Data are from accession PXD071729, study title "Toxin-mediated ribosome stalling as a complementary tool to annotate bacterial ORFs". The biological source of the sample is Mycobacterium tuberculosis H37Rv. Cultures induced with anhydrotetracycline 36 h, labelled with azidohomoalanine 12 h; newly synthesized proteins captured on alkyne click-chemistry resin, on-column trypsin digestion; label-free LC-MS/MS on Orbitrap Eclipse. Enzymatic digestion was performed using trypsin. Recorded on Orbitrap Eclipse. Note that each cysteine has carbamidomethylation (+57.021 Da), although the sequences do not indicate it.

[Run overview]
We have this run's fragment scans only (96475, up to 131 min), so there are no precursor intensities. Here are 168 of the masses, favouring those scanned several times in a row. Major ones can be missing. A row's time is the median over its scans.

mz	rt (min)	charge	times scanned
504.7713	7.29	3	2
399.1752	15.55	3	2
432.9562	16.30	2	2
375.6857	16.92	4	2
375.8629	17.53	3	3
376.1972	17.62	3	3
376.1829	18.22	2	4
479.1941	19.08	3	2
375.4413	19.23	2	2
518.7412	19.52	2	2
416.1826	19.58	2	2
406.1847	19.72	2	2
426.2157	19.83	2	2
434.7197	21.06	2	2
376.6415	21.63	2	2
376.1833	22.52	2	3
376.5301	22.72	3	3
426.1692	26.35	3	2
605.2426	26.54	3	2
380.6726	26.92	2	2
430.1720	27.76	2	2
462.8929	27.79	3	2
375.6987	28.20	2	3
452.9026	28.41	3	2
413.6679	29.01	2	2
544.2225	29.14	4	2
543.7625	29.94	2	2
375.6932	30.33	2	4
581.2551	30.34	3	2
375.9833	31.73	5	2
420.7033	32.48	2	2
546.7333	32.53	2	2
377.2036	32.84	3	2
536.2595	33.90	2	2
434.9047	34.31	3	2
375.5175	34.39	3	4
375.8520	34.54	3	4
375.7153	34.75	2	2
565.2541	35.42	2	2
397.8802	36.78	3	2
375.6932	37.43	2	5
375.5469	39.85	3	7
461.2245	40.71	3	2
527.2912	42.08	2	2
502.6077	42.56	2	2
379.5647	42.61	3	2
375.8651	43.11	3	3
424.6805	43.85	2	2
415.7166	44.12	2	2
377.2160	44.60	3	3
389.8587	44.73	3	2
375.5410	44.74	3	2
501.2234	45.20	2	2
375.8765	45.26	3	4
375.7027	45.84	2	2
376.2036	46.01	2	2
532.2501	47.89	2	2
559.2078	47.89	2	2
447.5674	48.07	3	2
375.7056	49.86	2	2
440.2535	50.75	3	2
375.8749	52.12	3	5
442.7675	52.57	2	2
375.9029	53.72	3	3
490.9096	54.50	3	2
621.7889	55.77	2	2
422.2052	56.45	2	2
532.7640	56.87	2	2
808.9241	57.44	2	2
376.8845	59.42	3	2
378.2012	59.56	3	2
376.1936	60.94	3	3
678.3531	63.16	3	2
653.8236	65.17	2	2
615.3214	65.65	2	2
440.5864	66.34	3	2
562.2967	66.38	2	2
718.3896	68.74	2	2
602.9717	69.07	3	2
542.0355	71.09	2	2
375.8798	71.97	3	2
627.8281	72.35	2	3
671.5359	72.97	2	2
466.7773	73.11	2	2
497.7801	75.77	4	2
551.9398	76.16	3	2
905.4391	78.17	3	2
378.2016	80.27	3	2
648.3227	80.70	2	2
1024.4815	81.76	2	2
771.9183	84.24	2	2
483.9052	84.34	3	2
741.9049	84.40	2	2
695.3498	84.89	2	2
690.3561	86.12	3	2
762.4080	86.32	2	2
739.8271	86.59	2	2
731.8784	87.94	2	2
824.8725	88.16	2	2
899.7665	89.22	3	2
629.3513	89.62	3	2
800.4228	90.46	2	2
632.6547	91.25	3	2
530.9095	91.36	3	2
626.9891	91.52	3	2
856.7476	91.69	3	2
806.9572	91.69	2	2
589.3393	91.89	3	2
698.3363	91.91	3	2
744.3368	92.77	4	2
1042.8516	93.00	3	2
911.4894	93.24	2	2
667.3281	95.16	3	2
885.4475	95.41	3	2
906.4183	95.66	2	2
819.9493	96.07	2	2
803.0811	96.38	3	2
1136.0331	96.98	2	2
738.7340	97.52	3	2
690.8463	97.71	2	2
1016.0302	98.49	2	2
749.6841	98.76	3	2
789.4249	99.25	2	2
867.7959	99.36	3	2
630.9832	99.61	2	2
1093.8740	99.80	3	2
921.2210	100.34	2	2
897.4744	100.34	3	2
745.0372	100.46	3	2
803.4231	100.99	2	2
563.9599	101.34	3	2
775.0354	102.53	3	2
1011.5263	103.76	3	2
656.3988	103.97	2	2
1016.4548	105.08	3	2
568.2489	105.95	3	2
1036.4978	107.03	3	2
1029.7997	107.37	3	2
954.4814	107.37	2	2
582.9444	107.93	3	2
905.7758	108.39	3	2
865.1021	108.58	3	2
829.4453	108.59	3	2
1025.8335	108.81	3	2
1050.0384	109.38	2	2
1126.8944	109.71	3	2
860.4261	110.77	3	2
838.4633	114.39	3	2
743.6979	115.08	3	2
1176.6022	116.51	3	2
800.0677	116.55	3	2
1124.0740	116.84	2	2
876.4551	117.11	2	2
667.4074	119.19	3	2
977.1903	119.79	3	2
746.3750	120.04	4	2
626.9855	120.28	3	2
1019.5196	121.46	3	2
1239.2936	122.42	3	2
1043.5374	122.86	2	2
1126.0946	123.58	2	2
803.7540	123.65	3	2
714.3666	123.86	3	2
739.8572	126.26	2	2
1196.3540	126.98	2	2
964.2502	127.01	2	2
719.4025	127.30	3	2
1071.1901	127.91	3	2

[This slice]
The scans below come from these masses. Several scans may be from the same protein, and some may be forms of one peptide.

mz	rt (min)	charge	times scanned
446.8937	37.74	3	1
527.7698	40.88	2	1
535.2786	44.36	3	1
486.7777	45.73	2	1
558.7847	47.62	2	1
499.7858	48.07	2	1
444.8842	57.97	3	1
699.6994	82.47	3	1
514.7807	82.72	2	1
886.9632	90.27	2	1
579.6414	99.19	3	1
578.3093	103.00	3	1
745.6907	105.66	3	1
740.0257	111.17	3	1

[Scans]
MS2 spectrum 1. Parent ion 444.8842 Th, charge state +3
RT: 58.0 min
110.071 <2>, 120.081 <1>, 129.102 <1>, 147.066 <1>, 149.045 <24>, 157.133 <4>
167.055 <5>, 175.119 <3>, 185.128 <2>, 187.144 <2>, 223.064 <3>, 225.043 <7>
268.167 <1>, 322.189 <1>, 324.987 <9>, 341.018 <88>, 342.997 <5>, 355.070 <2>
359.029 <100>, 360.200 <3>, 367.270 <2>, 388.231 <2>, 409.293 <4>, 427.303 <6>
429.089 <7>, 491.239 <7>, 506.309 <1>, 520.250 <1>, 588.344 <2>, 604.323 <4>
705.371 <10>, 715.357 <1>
Proposed peptides:
#1 STQHDAADALFR at M+1 (60%)
Protein: Uncharacterized protein (Rv3196A, L7N668), if the peptide is right
Marked peaks:
  175.119 y(1)
  110.071 Imm-H
  322.189 y(2)
  120.081 Imm-F
  506.309 y(4)

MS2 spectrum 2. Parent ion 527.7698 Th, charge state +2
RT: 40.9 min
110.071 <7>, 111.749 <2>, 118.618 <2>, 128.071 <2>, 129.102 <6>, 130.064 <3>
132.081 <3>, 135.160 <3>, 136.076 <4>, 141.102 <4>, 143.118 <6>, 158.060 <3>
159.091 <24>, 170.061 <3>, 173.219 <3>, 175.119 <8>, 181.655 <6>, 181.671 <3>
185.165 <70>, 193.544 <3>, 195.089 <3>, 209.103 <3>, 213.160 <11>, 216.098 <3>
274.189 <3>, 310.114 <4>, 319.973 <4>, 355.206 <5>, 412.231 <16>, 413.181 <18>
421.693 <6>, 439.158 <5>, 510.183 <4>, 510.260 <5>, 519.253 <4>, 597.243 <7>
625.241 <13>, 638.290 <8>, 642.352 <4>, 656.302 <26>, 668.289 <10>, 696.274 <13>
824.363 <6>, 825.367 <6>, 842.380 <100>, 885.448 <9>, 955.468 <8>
Proposed peptides:
#1 VIWEDGHAK (99%)
Protein: Probable sugar transferase (Rv1516c, P71795)
Marked peaks:
  842.380 y(7)
  185.165 a(2)
  656.302 y(6)
  159.091 Imm-W
  413.181 y(7)-NH3++
  412.231 y(4)
  213.160 b(2)
  638.290 y(6)-H2O
  955.468 y(8)
  110.071 Imm-H
  824.363 y(7)-H2O
  129.102 y(1)-H2O
  421.693 y(7)++
  355.206 y(3)
  439.158 int EDGH
  310.114 int DGH
  519.253 precursor-NH3++
  209.103 int HA
  195.089 int GH

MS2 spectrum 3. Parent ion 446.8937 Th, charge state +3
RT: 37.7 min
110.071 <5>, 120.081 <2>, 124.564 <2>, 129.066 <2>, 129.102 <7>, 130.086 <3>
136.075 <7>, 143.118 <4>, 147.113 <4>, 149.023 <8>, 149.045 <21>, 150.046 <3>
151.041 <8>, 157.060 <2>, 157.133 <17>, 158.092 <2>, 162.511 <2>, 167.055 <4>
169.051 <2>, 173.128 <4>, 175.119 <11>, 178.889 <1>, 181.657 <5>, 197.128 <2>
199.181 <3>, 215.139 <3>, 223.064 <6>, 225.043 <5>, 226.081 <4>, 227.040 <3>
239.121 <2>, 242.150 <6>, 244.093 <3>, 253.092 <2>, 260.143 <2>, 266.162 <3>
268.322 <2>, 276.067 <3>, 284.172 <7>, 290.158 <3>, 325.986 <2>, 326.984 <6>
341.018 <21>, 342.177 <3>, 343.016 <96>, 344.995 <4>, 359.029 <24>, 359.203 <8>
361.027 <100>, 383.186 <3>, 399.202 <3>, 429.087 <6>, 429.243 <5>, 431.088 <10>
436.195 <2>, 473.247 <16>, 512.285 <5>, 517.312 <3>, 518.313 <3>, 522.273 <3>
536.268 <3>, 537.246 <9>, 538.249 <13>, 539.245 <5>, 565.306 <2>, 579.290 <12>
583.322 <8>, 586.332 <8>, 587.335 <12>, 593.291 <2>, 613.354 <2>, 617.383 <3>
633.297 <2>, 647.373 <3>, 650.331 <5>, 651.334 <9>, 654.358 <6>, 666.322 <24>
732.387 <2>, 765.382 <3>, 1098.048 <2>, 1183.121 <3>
Proposed peptides:
#1 AIENEQAALDHK (90%)
Protein: Uncharacterized protein (Rv1724c, P71982)
Marked peaks:
  157.133 a(2)
  583.322 y(5)
  129.102 y(1)-H2O
  284.172 y(2)
  654.358 y(6)
  110.071 Imm-H
  512.285 y(4)
  539.245 b(5)-H2O
  147.113 y(1)
  399.202 y(3)
  266.162 y(2)-H2O
  130.086 y(1)-NH3
  565.306 y(5)-H2O

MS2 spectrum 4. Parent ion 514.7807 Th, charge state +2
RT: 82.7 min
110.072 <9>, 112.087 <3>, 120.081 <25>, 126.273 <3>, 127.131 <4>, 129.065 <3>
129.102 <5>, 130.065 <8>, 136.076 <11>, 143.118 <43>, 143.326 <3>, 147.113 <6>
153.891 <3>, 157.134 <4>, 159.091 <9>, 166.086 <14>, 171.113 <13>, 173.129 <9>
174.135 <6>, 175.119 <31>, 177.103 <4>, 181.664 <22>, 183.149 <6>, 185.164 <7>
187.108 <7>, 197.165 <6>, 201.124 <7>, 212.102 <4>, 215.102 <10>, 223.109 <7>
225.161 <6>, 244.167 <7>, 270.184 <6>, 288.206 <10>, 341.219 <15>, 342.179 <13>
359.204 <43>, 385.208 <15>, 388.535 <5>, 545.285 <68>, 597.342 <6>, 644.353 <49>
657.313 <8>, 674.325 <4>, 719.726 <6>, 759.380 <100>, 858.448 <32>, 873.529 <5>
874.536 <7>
Proposed peptides:
#1 GLVDVWPSR (99%)
Protein: Probable sugar transferase (Rv1516c, P71795)
Marked peaks:
  759.380 y(6)
  545.285 y(4)
  644.353 y(5)
  143.118 a(2)
  359.204 y(3)
  858.448 y(7)
  175.119 y(1)
  385.208 b(4)
  342.179 y(3)-NH3
  171.113 b(2)
  215.102 int VD
  159.091 Imm-W
  187.108 int VD-CO
  270.184 b(3)
  112.087 Imm-R-NH3

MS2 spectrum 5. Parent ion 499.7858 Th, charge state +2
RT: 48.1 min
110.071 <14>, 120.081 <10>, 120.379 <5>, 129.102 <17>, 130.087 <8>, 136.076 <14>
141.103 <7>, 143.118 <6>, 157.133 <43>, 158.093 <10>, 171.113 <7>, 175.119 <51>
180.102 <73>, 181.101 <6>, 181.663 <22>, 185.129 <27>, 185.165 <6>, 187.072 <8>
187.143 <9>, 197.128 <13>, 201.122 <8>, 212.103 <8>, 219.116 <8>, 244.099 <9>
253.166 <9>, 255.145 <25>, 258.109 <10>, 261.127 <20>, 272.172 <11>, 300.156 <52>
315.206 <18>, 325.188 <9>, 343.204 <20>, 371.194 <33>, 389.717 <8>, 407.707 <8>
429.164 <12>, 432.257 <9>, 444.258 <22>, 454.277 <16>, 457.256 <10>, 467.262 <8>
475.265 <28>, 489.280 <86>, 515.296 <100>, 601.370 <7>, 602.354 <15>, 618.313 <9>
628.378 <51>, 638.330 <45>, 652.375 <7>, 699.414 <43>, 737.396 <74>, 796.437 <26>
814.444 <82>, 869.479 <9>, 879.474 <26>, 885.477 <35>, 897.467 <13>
Proposed peptides:
#1 LADAIATAPR (99%)
Protein: Probable NAD(+) phosphorylase Rv3189 (Rv3189, O53335)
Marked peaks:
  515.296 y(5)
  814.444 y(8)
  300.156 b(3)
  628.378 y(6)
  175.119 y(1)
  157.133 a(2)
  699.414 y(7)
  885.477 y(9)
  371.194 b(4)
  185.129 b(2)
  796.437 y(8)-H2O
  255.145 y(2)-NH3
  444.258 y(4)
  272.172 y(2)
  258.109 int ADA
  158.093 y(1)-NH3
  187.072 int AD

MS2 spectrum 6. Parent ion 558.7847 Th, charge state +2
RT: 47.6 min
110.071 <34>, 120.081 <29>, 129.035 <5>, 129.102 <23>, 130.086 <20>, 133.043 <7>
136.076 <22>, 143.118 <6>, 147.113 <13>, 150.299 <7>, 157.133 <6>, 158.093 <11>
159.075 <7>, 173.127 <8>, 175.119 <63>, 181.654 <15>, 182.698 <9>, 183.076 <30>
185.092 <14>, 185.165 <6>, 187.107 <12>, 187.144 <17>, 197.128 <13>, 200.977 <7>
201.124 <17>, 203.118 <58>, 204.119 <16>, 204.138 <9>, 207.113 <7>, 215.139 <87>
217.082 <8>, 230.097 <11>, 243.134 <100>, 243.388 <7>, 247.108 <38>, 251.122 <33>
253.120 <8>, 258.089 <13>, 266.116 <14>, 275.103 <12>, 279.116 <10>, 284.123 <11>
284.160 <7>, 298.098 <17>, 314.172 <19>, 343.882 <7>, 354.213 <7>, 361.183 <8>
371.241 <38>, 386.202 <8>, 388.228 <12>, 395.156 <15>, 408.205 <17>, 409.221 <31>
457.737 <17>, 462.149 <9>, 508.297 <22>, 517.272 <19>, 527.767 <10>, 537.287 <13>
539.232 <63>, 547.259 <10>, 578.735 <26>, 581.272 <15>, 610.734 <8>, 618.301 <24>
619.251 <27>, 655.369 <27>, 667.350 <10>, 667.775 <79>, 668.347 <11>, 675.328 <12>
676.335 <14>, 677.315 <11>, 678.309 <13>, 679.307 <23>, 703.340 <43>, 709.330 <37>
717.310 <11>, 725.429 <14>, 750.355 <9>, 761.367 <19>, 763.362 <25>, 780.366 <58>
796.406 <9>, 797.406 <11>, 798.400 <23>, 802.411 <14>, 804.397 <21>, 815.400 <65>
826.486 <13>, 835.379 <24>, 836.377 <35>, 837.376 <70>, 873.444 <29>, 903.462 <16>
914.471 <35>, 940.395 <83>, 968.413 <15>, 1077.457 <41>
Proposed peptides:
#1 TTVCFHPVR (99%)
Protein: Probable sugar transferase (Rv1516c, P71795)
Marked peaks:
  815.400 y(6)
  175.119 y(1)
  371.241 y(3)
  914.471 y(7)
  110.071 Imm-H
  120.081 Imm-F
  655.369 y(5)
  508.297 y(4)
  457.737 y(7)++
  408.205 y(6)++
  185.092 b(2)-H2O
  158.093 y(1)-NH3
  354.213 y(3)-NH3
  284.160 b(3)-H2O
  133.043 Imm-C(cam)
Apparently also in the isolation window: IEVPCHCAGAGDAYR, charge 3, m/z 559.25; its peaks: b(2) 243.134, y(3) 409.221, y(5) 581.272, y(7) 709.330, y(8) 780.366, y(9) 940.395, y(10) 1077.457

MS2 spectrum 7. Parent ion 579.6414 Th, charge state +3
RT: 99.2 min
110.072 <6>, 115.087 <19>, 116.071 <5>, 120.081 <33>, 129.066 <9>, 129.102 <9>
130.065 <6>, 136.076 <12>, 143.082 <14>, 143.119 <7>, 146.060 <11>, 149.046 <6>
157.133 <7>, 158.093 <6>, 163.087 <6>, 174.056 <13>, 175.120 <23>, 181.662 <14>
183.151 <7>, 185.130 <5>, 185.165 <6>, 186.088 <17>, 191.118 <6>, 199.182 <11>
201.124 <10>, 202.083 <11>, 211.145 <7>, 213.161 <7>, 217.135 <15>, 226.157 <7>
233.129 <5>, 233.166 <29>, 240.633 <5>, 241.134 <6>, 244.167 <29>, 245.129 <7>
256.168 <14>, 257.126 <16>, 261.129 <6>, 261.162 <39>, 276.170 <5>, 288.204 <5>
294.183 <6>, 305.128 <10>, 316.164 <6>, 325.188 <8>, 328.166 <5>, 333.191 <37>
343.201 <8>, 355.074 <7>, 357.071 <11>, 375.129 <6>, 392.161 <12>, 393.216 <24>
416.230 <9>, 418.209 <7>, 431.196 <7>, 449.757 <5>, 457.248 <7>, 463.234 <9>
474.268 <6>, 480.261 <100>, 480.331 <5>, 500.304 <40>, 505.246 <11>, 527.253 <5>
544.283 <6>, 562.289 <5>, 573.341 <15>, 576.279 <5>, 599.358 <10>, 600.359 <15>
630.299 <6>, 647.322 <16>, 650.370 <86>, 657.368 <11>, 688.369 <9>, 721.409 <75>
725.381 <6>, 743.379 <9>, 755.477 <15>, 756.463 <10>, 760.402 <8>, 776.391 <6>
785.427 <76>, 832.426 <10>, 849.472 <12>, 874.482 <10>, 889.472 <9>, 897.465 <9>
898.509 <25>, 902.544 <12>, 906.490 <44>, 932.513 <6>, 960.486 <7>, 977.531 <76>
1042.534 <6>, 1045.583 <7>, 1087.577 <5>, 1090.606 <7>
Proposed peptides:
#1 AALSNW[Trp->Kynurenin]IAGQAAVFGTR (90%)
Protein: Putative oxidoreductase Rv1856c (Rv1856c, P9WGQ1)
Marked peaks:
  480.261 y(4)
  650.370 y(6)
  977.531 y(10)
  721.409 y(7)
  906.490 y(9)
  333.191 y(3)
  120.081 Imm-F
  175.120 y(1)
  115.087 a(2)
  186.088 int GQ
  647.322 b(6)
  257.126 int AGQ
  143.082 b(2)
  256.168 b(3)
  849.472 y(8)
  392.161 int SNW[Trp->Kynurenin]
  505.246 int LSNW[Trp->Kynurenin]
  202.083 int SN
  832.426 y(8)-NH3
  201.124 int LS
  305.128 int NW[Trp->Kynurenin]
  416.230 y(8)-H2O++
  463.234 y(4)-NH3
  743.379 b(7)-NH3
  889.472 y(9)-NH3
  129.066 int AG
  343.201 b(4)
  325.188 b(4)-H2O
  760.402 b(7)
  418.209 int NW[Trp->Kynurenin]I
  157.133 int AL-CO
  960.486 y(10)-NH3
  1090.606 y(11)
  457.248 b(5)
  158.093 y(1)-NH3
  316.164 y(3)-NH3
  630.299 b(6)-NH3
  185.130 int AL
  1087.577 b(11)
  240.633 y(4)++
  328.166 int AGQA
  276.170 y(2)

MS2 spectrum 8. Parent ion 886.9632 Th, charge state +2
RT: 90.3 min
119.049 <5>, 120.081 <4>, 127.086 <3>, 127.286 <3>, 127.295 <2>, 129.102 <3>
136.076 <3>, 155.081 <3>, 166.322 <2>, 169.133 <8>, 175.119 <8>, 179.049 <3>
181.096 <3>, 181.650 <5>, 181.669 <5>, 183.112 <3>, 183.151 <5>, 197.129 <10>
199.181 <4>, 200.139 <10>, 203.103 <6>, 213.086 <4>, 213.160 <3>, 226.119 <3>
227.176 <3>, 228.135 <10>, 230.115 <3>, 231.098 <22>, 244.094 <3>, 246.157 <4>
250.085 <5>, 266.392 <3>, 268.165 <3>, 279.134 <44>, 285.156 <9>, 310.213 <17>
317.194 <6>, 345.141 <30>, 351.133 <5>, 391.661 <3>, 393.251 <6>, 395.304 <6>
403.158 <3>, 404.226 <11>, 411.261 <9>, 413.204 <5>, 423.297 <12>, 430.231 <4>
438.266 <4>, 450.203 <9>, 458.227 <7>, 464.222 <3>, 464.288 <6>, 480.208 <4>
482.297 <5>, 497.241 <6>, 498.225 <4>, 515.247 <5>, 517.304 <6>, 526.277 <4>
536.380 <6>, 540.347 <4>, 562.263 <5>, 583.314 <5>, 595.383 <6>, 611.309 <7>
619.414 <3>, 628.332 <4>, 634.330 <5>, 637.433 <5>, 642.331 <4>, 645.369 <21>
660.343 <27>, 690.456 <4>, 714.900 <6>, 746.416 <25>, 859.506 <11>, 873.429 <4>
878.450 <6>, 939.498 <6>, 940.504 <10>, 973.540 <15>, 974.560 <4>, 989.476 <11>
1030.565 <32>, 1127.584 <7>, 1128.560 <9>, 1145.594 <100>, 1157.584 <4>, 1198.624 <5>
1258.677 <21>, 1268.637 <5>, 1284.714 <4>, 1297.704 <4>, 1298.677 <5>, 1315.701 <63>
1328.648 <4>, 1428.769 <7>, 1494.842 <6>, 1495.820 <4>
Proposed peptides:
#1 TENLGLN[Deamidated]GNLTGALSAAR (99%)
Protein: Probable sugar transferase (Rv1516c, P71795)
Marked peaks:
  1145.594 y(12)
  1315.701 y(14)
  1030.565 y(11)
  345.141 b(3)
  746.416 y(8)
  231.098 b(2)
  645.369 y(7)
  1258.677 y(13)
  973.540 y(10)
  404.226 y(4)
  859.506 y(9)
  228.135 int NL
  200.139 int NL-CO
  1128.560 b(11)
  285.156 int NLG
  175.119 y(1)
  1127.584 y(12)-H2O
  611.309 b(6)-NH3
  458.227 b(4)
  878.450 precursor-NH3++
  203.103 a(2)
  497.241 b(5)-H2O
  317.194 y(3)
  714.900 y(15)++
  1298.677 y(14)-NH3
  515.247 b(5)
  213.086 b(2)-H2O
  430.231 a(4)
  628.332 b(6)
  246.157 y(2)
  498.225 b(5)-NH3
  230.115 int TGA
  244.094 int EN

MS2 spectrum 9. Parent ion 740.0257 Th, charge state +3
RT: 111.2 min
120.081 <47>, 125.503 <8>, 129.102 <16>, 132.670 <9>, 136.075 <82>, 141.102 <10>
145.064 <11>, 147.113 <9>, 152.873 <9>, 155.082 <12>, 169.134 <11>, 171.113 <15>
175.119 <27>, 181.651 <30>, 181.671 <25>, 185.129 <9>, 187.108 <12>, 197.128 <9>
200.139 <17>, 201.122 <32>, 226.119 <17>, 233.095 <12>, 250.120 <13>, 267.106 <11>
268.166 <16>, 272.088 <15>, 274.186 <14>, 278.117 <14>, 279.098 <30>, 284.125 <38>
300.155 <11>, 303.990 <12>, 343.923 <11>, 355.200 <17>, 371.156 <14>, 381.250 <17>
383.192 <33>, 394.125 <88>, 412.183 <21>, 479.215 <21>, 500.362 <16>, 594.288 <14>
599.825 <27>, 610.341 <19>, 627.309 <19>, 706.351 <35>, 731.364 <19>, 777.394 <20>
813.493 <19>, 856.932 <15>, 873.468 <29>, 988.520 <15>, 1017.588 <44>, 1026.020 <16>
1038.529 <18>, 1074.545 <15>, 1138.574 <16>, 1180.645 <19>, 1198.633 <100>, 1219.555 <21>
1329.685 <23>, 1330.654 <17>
Proposed peptides:
#1 YDDIPADVMPLDWYLHVR (90%)
Protein: Probable sugar transferase (Rv1516c, P71795)
Marked peaks:
  1198.633 y(9)
  394.125 b(3)
  136.075 Imm-Y
  284.125 int PAD
  383.192 int PADV
  279.098 b(2)
  873.468 y(6)
  599.825 y(9)++
  175.119 y(1)
  1329.685 y(10)
  1180.645 y(9)-H2O
  988.520 y(7)
  274.186 y(2)

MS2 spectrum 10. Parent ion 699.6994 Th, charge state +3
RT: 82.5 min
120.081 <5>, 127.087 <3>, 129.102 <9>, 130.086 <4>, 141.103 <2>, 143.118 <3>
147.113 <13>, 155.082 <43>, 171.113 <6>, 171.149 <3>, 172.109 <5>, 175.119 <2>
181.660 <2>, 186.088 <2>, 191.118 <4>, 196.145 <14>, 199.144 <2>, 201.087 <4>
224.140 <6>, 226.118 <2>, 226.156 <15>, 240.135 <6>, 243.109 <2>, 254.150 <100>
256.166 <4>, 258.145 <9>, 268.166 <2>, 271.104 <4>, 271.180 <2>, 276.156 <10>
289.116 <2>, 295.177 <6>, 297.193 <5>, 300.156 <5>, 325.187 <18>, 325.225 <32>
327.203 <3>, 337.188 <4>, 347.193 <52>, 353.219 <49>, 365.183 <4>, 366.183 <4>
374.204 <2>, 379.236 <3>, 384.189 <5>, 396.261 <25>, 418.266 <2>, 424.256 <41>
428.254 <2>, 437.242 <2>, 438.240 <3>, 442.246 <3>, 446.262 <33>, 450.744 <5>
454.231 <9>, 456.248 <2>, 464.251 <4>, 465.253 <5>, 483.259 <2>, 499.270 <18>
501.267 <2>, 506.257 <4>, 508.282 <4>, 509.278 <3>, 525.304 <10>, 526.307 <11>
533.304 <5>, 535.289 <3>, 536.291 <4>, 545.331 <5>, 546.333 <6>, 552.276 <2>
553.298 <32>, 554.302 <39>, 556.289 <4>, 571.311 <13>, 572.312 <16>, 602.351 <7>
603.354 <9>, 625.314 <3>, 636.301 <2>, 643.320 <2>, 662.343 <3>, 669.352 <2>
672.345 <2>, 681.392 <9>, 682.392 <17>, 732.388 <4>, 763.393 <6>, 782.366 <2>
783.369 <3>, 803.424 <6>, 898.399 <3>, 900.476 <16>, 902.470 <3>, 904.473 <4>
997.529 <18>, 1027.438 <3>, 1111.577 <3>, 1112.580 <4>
Proposed peptides:
#1 SGGSIVSVVAENPPAGGAESAIK (90%)
Protein: Putative oxidoreductase Rv1856c (Rv1856c, P9WGQ1)
Marked peaks:
  997.529 y(11)
  499.270 y(11)++
  900.476 y(10)
  147.113 y(1)
  129.102 y(1)-H2O
  803.424 y(9)
  450.744 y(10)++
  384.189 b(5)-H2O
  732.388 y(8)
  271.104 b(4)-H2O
  556.289 y(12)++
  130.086 y(1)-NH3
  1111.577 y(12)
  501.267 b(6)
  418.266 y(4)
  669.352 b(8)-H2O
  483.259 b(6)-H2O
  289.116 b(4)

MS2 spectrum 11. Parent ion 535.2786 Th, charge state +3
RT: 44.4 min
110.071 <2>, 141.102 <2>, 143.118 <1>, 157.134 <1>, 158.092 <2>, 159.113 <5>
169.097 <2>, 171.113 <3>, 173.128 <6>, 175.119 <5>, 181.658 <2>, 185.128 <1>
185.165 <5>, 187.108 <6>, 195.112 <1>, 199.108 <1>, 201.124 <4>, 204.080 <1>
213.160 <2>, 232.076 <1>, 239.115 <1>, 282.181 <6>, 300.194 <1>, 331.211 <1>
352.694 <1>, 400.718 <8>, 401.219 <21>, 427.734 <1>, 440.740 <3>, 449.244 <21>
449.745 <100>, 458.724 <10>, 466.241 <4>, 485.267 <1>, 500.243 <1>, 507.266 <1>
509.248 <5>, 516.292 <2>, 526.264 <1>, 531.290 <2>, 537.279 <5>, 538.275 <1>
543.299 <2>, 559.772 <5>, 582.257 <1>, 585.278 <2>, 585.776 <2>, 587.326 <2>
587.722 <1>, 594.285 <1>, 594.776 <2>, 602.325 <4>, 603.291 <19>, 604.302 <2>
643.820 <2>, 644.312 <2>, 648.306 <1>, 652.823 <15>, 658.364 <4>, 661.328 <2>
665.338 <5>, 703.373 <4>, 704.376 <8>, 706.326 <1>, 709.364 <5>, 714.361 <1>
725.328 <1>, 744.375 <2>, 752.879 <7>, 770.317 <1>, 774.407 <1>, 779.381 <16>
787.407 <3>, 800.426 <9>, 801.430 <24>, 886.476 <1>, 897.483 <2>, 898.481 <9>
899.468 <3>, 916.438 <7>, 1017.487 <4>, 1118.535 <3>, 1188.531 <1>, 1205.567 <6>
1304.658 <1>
Proposed peptides:
#1 VSIVSTTHNQAGYAR (99%)
Protein: Probable sugar transferase (Rv1516c, P71795)
Marked peaks:
  603.291 y(11)++
  779.381 y(7)
  652.823 y(12)++
  458.724 y(8)++
  752.879 y(14)++
  916.438 y(8)
  1205.567 y(11)
  282.181 b(3)-H2O
  187.108 b(2)
  665.338 y(6)
  537.279 y(5)
  509.248 y(9)++
  159.113 a(2)
  175.119 y(1)
  709.364 y(13)++
  559.772 y(10)++
  1017.487 y(9)
  466.241 y(4)
  1118.535 y(10)
  644.312 y(12)-NH3++
  594.776 y(11)-NH3++
  158.092 y(1)-NH3
  110.071 Imm-H
  169.097 b(2)-H2O
  643.820 y(12)-H2O++
  300.194 b(3)
  500.243 y(9)-H2O++
  594.285 y(11)-H2O++
  648.306 y(6)-NH3
  1188.531 y(11)-NH3
Apparently also in the isolation window: VAPPTAAEVGR, charge 2, m/z 534.30; its peaks: b(2) 171.113, y(3) 331.211, y(5) 531.290, y(6) 602.325, y(7) 703.373, y(8) 800.426, y(9) 897.483

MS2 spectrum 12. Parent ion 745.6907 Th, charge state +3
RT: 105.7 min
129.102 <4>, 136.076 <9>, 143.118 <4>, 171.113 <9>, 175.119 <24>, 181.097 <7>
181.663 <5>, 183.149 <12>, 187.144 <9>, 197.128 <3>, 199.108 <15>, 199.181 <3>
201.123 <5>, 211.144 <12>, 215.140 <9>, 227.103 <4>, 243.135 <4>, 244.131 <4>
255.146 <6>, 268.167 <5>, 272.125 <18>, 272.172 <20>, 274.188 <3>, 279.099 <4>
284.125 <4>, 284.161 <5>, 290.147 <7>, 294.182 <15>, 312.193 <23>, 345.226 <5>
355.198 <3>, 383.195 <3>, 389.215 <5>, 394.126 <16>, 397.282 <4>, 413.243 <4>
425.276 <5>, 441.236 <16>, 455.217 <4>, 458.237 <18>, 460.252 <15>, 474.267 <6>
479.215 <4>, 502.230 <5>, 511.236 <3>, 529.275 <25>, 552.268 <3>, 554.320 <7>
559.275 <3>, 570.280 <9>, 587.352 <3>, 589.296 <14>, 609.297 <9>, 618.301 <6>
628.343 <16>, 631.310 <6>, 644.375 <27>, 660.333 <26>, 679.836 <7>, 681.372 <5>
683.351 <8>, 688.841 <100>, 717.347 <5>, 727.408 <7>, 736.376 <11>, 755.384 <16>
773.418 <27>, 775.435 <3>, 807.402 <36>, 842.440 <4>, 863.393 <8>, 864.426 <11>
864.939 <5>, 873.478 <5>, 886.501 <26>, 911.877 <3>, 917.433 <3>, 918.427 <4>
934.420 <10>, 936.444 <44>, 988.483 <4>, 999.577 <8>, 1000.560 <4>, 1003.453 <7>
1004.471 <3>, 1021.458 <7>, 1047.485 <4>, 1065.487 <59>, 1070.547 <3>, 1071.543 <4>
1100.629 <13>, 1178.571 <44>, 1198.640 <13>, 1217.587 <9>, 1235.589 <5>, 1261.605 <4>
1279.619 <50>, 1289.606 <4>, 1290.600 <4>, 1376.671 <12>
Proposed peptides:
#1 YDDIPADVM[Oxidation]PLDWYLHVR at M+1 (55%)
Protein: Probable sugar transferase (Rv1516c, P71795), if the peptide is right
Marked peaks:
  807.402 y(13)-NH3++
  175.119 y(1)
  394.126 b(3)
  1198.640 y(9)
  864.426 y(14)++
  136.076 Imm-Y
  873.478 y(6)
  279.099 b(2)
  274.188 y(2)

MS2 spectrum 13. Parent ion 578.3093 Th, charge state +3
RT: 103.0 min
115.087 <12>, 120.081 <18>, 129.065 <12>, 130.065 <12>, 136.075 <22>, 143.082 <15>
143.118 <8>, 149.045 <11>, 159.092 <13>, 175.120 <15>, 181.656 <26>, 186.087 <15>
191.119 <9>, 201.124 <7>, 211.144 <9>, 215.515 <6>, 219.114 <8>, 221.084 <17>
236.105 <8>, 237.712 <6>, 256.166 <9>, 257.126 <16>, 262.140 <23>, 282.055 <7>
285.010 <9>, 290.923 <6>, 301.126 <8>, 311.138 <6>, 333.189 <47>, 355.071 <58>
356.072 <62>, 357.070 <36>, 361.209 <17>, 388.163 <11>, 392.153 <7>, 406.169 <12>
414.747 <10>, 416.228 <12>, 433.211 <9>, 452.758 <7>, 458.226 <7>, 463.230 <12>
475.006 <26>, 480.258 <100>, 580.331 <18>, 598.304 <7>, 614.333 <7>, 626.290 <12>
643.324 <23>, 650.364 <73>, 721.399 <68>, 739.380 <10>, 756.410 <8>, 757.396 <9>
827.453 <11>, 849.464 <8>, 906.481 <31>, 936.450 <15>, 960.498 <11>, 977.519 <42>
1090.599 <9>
Relative to scan 7, the neutral mass is about 4.00 Da lighter. The peaks in common include that scan's y(3), y(4), y(6), y(7), y(8), y(9), y(10) and y(11). Moved by the same mass: that scan's b(6) to 643.324, b(7) to 756.410.
Proposed peptides:
#1 AALSNWIAGQAAVFGTR (99%)
Protein: Putative oxidoreductase Rv1856c (Rv1856c, P9WGQ1)
Marked peaks:
  480.258 y(4)
  650.364 y(6)
  721.399 y(7)
  333.189 y(3)
  977.519 y(10)
  906.481 y(9)
  643.324 b(6)
  120.081 Imm-F
  361.209 y(7)++
  257.126 int AGQ
  175.120 y(1)
  143.082 b(2)
  186.087 int GQ
  159.092 Imm-W
  626.290 b(6)-NH3
  463.230 y(4)-NH3
  115.087 a(2)
  129.065 int AG
  416.228 y(8)-H2O++
  388.163 int SNW
  960.498 y(10)-NH3
  827.453 b(8)
  739.380 y(14)++
  1090.599 y(11)
  256.166 b(3)
  849.464 y(8)
  756.410 b(7)
  201.124 int LS

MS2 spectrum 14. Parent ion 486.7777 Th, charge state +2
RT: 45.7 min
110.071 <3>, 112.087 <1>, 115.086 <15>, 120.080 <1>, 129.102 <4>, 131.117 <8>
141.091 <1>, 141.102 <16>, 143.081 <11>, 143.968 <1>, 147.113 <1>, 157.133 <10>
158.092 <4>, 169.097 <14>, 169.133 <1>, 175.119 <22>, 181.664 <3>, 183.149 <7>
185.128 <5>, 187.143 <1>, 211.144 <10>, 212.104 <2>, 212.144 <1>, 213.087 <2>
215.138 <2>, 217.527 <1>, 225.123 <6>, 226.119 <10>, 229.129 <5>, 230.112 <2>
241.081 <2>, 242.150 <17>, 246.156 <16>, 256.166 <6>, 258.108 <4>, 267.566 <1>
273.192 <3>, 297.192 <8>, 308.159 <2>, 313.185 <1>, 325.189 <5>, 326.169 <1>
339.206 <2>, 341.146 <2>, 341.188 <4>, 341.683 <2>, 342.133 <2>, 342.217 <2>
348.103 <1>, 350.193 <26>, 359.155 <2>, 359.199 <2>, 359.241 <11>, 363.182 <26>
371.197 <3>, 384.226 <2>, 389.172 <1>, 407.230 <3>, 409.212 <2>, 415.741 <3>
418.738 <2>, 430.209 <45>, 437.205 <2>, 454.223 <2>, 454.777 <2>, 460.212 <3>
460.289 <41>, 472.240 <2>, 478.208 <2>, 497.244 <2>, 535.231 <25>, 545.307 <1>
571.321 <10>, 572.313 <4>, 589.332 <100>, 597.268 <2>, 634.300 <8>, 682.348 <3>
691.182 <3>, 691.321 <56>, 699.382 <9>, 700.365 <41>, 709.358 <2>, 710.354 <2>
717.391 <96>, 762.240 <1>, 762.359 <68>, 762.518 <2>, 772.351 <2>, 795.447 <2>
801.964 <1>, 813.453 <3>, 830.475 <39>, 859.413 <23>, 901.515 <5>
Proposed peptides:
#1 AALQETIAR (99%)
Protein: Probable sugar transferase (Rv1516c, P71795)
Marked peaks:
  589.332 y(5)
  717.391 y(6)
  460.289 y(4)
  700.365 y(6)-NH3
  830.475 y(7)
  350.193 y(6)-H2O++
  175.119 y(1)
  242.150 int LQ
  246.156 y(2)
  115.086 a(2)
  143.081 b(2)
  359.241 y(3)
  157.133 int AL-CO
  571.321 y(5)-H2O
  699.382 y(6)-H2O
  256.166 b(3)
  229.129 y(2)-NH3
  185.128 int AL
  901.515 y(8)
  258.108 int QE
  158.092 y(1)-NH3
  415.741 y(7)++
  407.230 y(7)-NH3++
  813.453 y(7)-NH3
  472.240 int LQET
  342.217 y(3)-NH3
  359.199 y(6)++
  341.146 int QET-H2O
  359.155 int QET
  384.226 b(4)
  215.138 int TI
  230.112 int QE-CO
  313.185 int ALQ
  187.143 int TI-CO
  112.087 Imm-R-NH3
Apparently also in the isolation window: IPAGVGDGMR, charge 2, m/z 486.75; its peaks: b(2) 211.144, b(4) 339.206, y(3) 363.182, y(4) 478.208, y(5) 535.231, y(6) 634.300, y(7) 691.321, y(8) 762.359, y(9) 859.413

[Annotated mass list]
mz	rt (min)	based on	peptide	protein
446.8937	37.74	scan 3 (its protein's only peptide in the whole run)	AIENEQAALDHK	Uncharacterized protein (P71982) (rests on one peptide)
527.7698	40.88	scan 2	VIWEDGHAK	Probable sugar transferase (P71795)
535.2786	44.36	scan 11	VSIVSTTHNQAGYAR	Probable sugar transferase (P71795)
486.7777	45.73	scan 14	AALQETIAR	Probable sugar transferase (P71795)
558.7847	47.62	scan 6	TTVCFHPVR	Probable sugar transferase (P71795)
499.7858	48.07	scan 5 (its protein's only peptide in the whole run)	LADAIATAPR	Rv3189 (rests on one peptide)
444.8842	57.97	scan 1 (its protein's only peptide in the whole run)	STQHDAADALFR at M+1 (uncertain)	Uncharacterized protein (L7N668), if the peptide is right (rests on one peptide)
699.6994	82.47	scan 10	SGGSIVSVVAENPPAGGAESAIK	Rv1856c
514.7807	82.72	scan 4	GLVDVWPSR	Probable sugar transferase (P71795)
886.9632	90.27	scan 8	TENLGLN[Deamidated]GNLTGALSAAR	Probable sugar transferase (P71795)
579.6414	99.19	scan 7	AALSNW[Trp->Kynurenin]IAGQAAVFGTR	Rv1856c
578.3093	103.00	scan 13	AALSNWIAGQAAVFGTR	Rv1856c
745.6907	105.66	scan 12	YDDIPADVM[Oxidation]PLDWYLHVR at M+1 (uncertain)	Probable sugar transferase (P71795), if the peptide is right
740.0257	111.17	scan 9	YDDIPADVMPLDWYLHVR	Probable sugar transferase (P71795)

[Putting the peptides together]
- Scans 2, 4, 6, 8, 9, 11 and 14: 7 peptides of Probable sugar transferase (Rv1516c, P71795). These scans cover residues 9-23, 72-89, 121-138, 175-192, 277-285 and 321-329 of its 336 residues. Scan 12 may belong here too.
- Scans 7, 10 and 13: 2 peptides of Putative oxidoreductase Rv1856c (Rv1856c, P9WGQ1). These scans cover residues 122-161 of its 223 residues.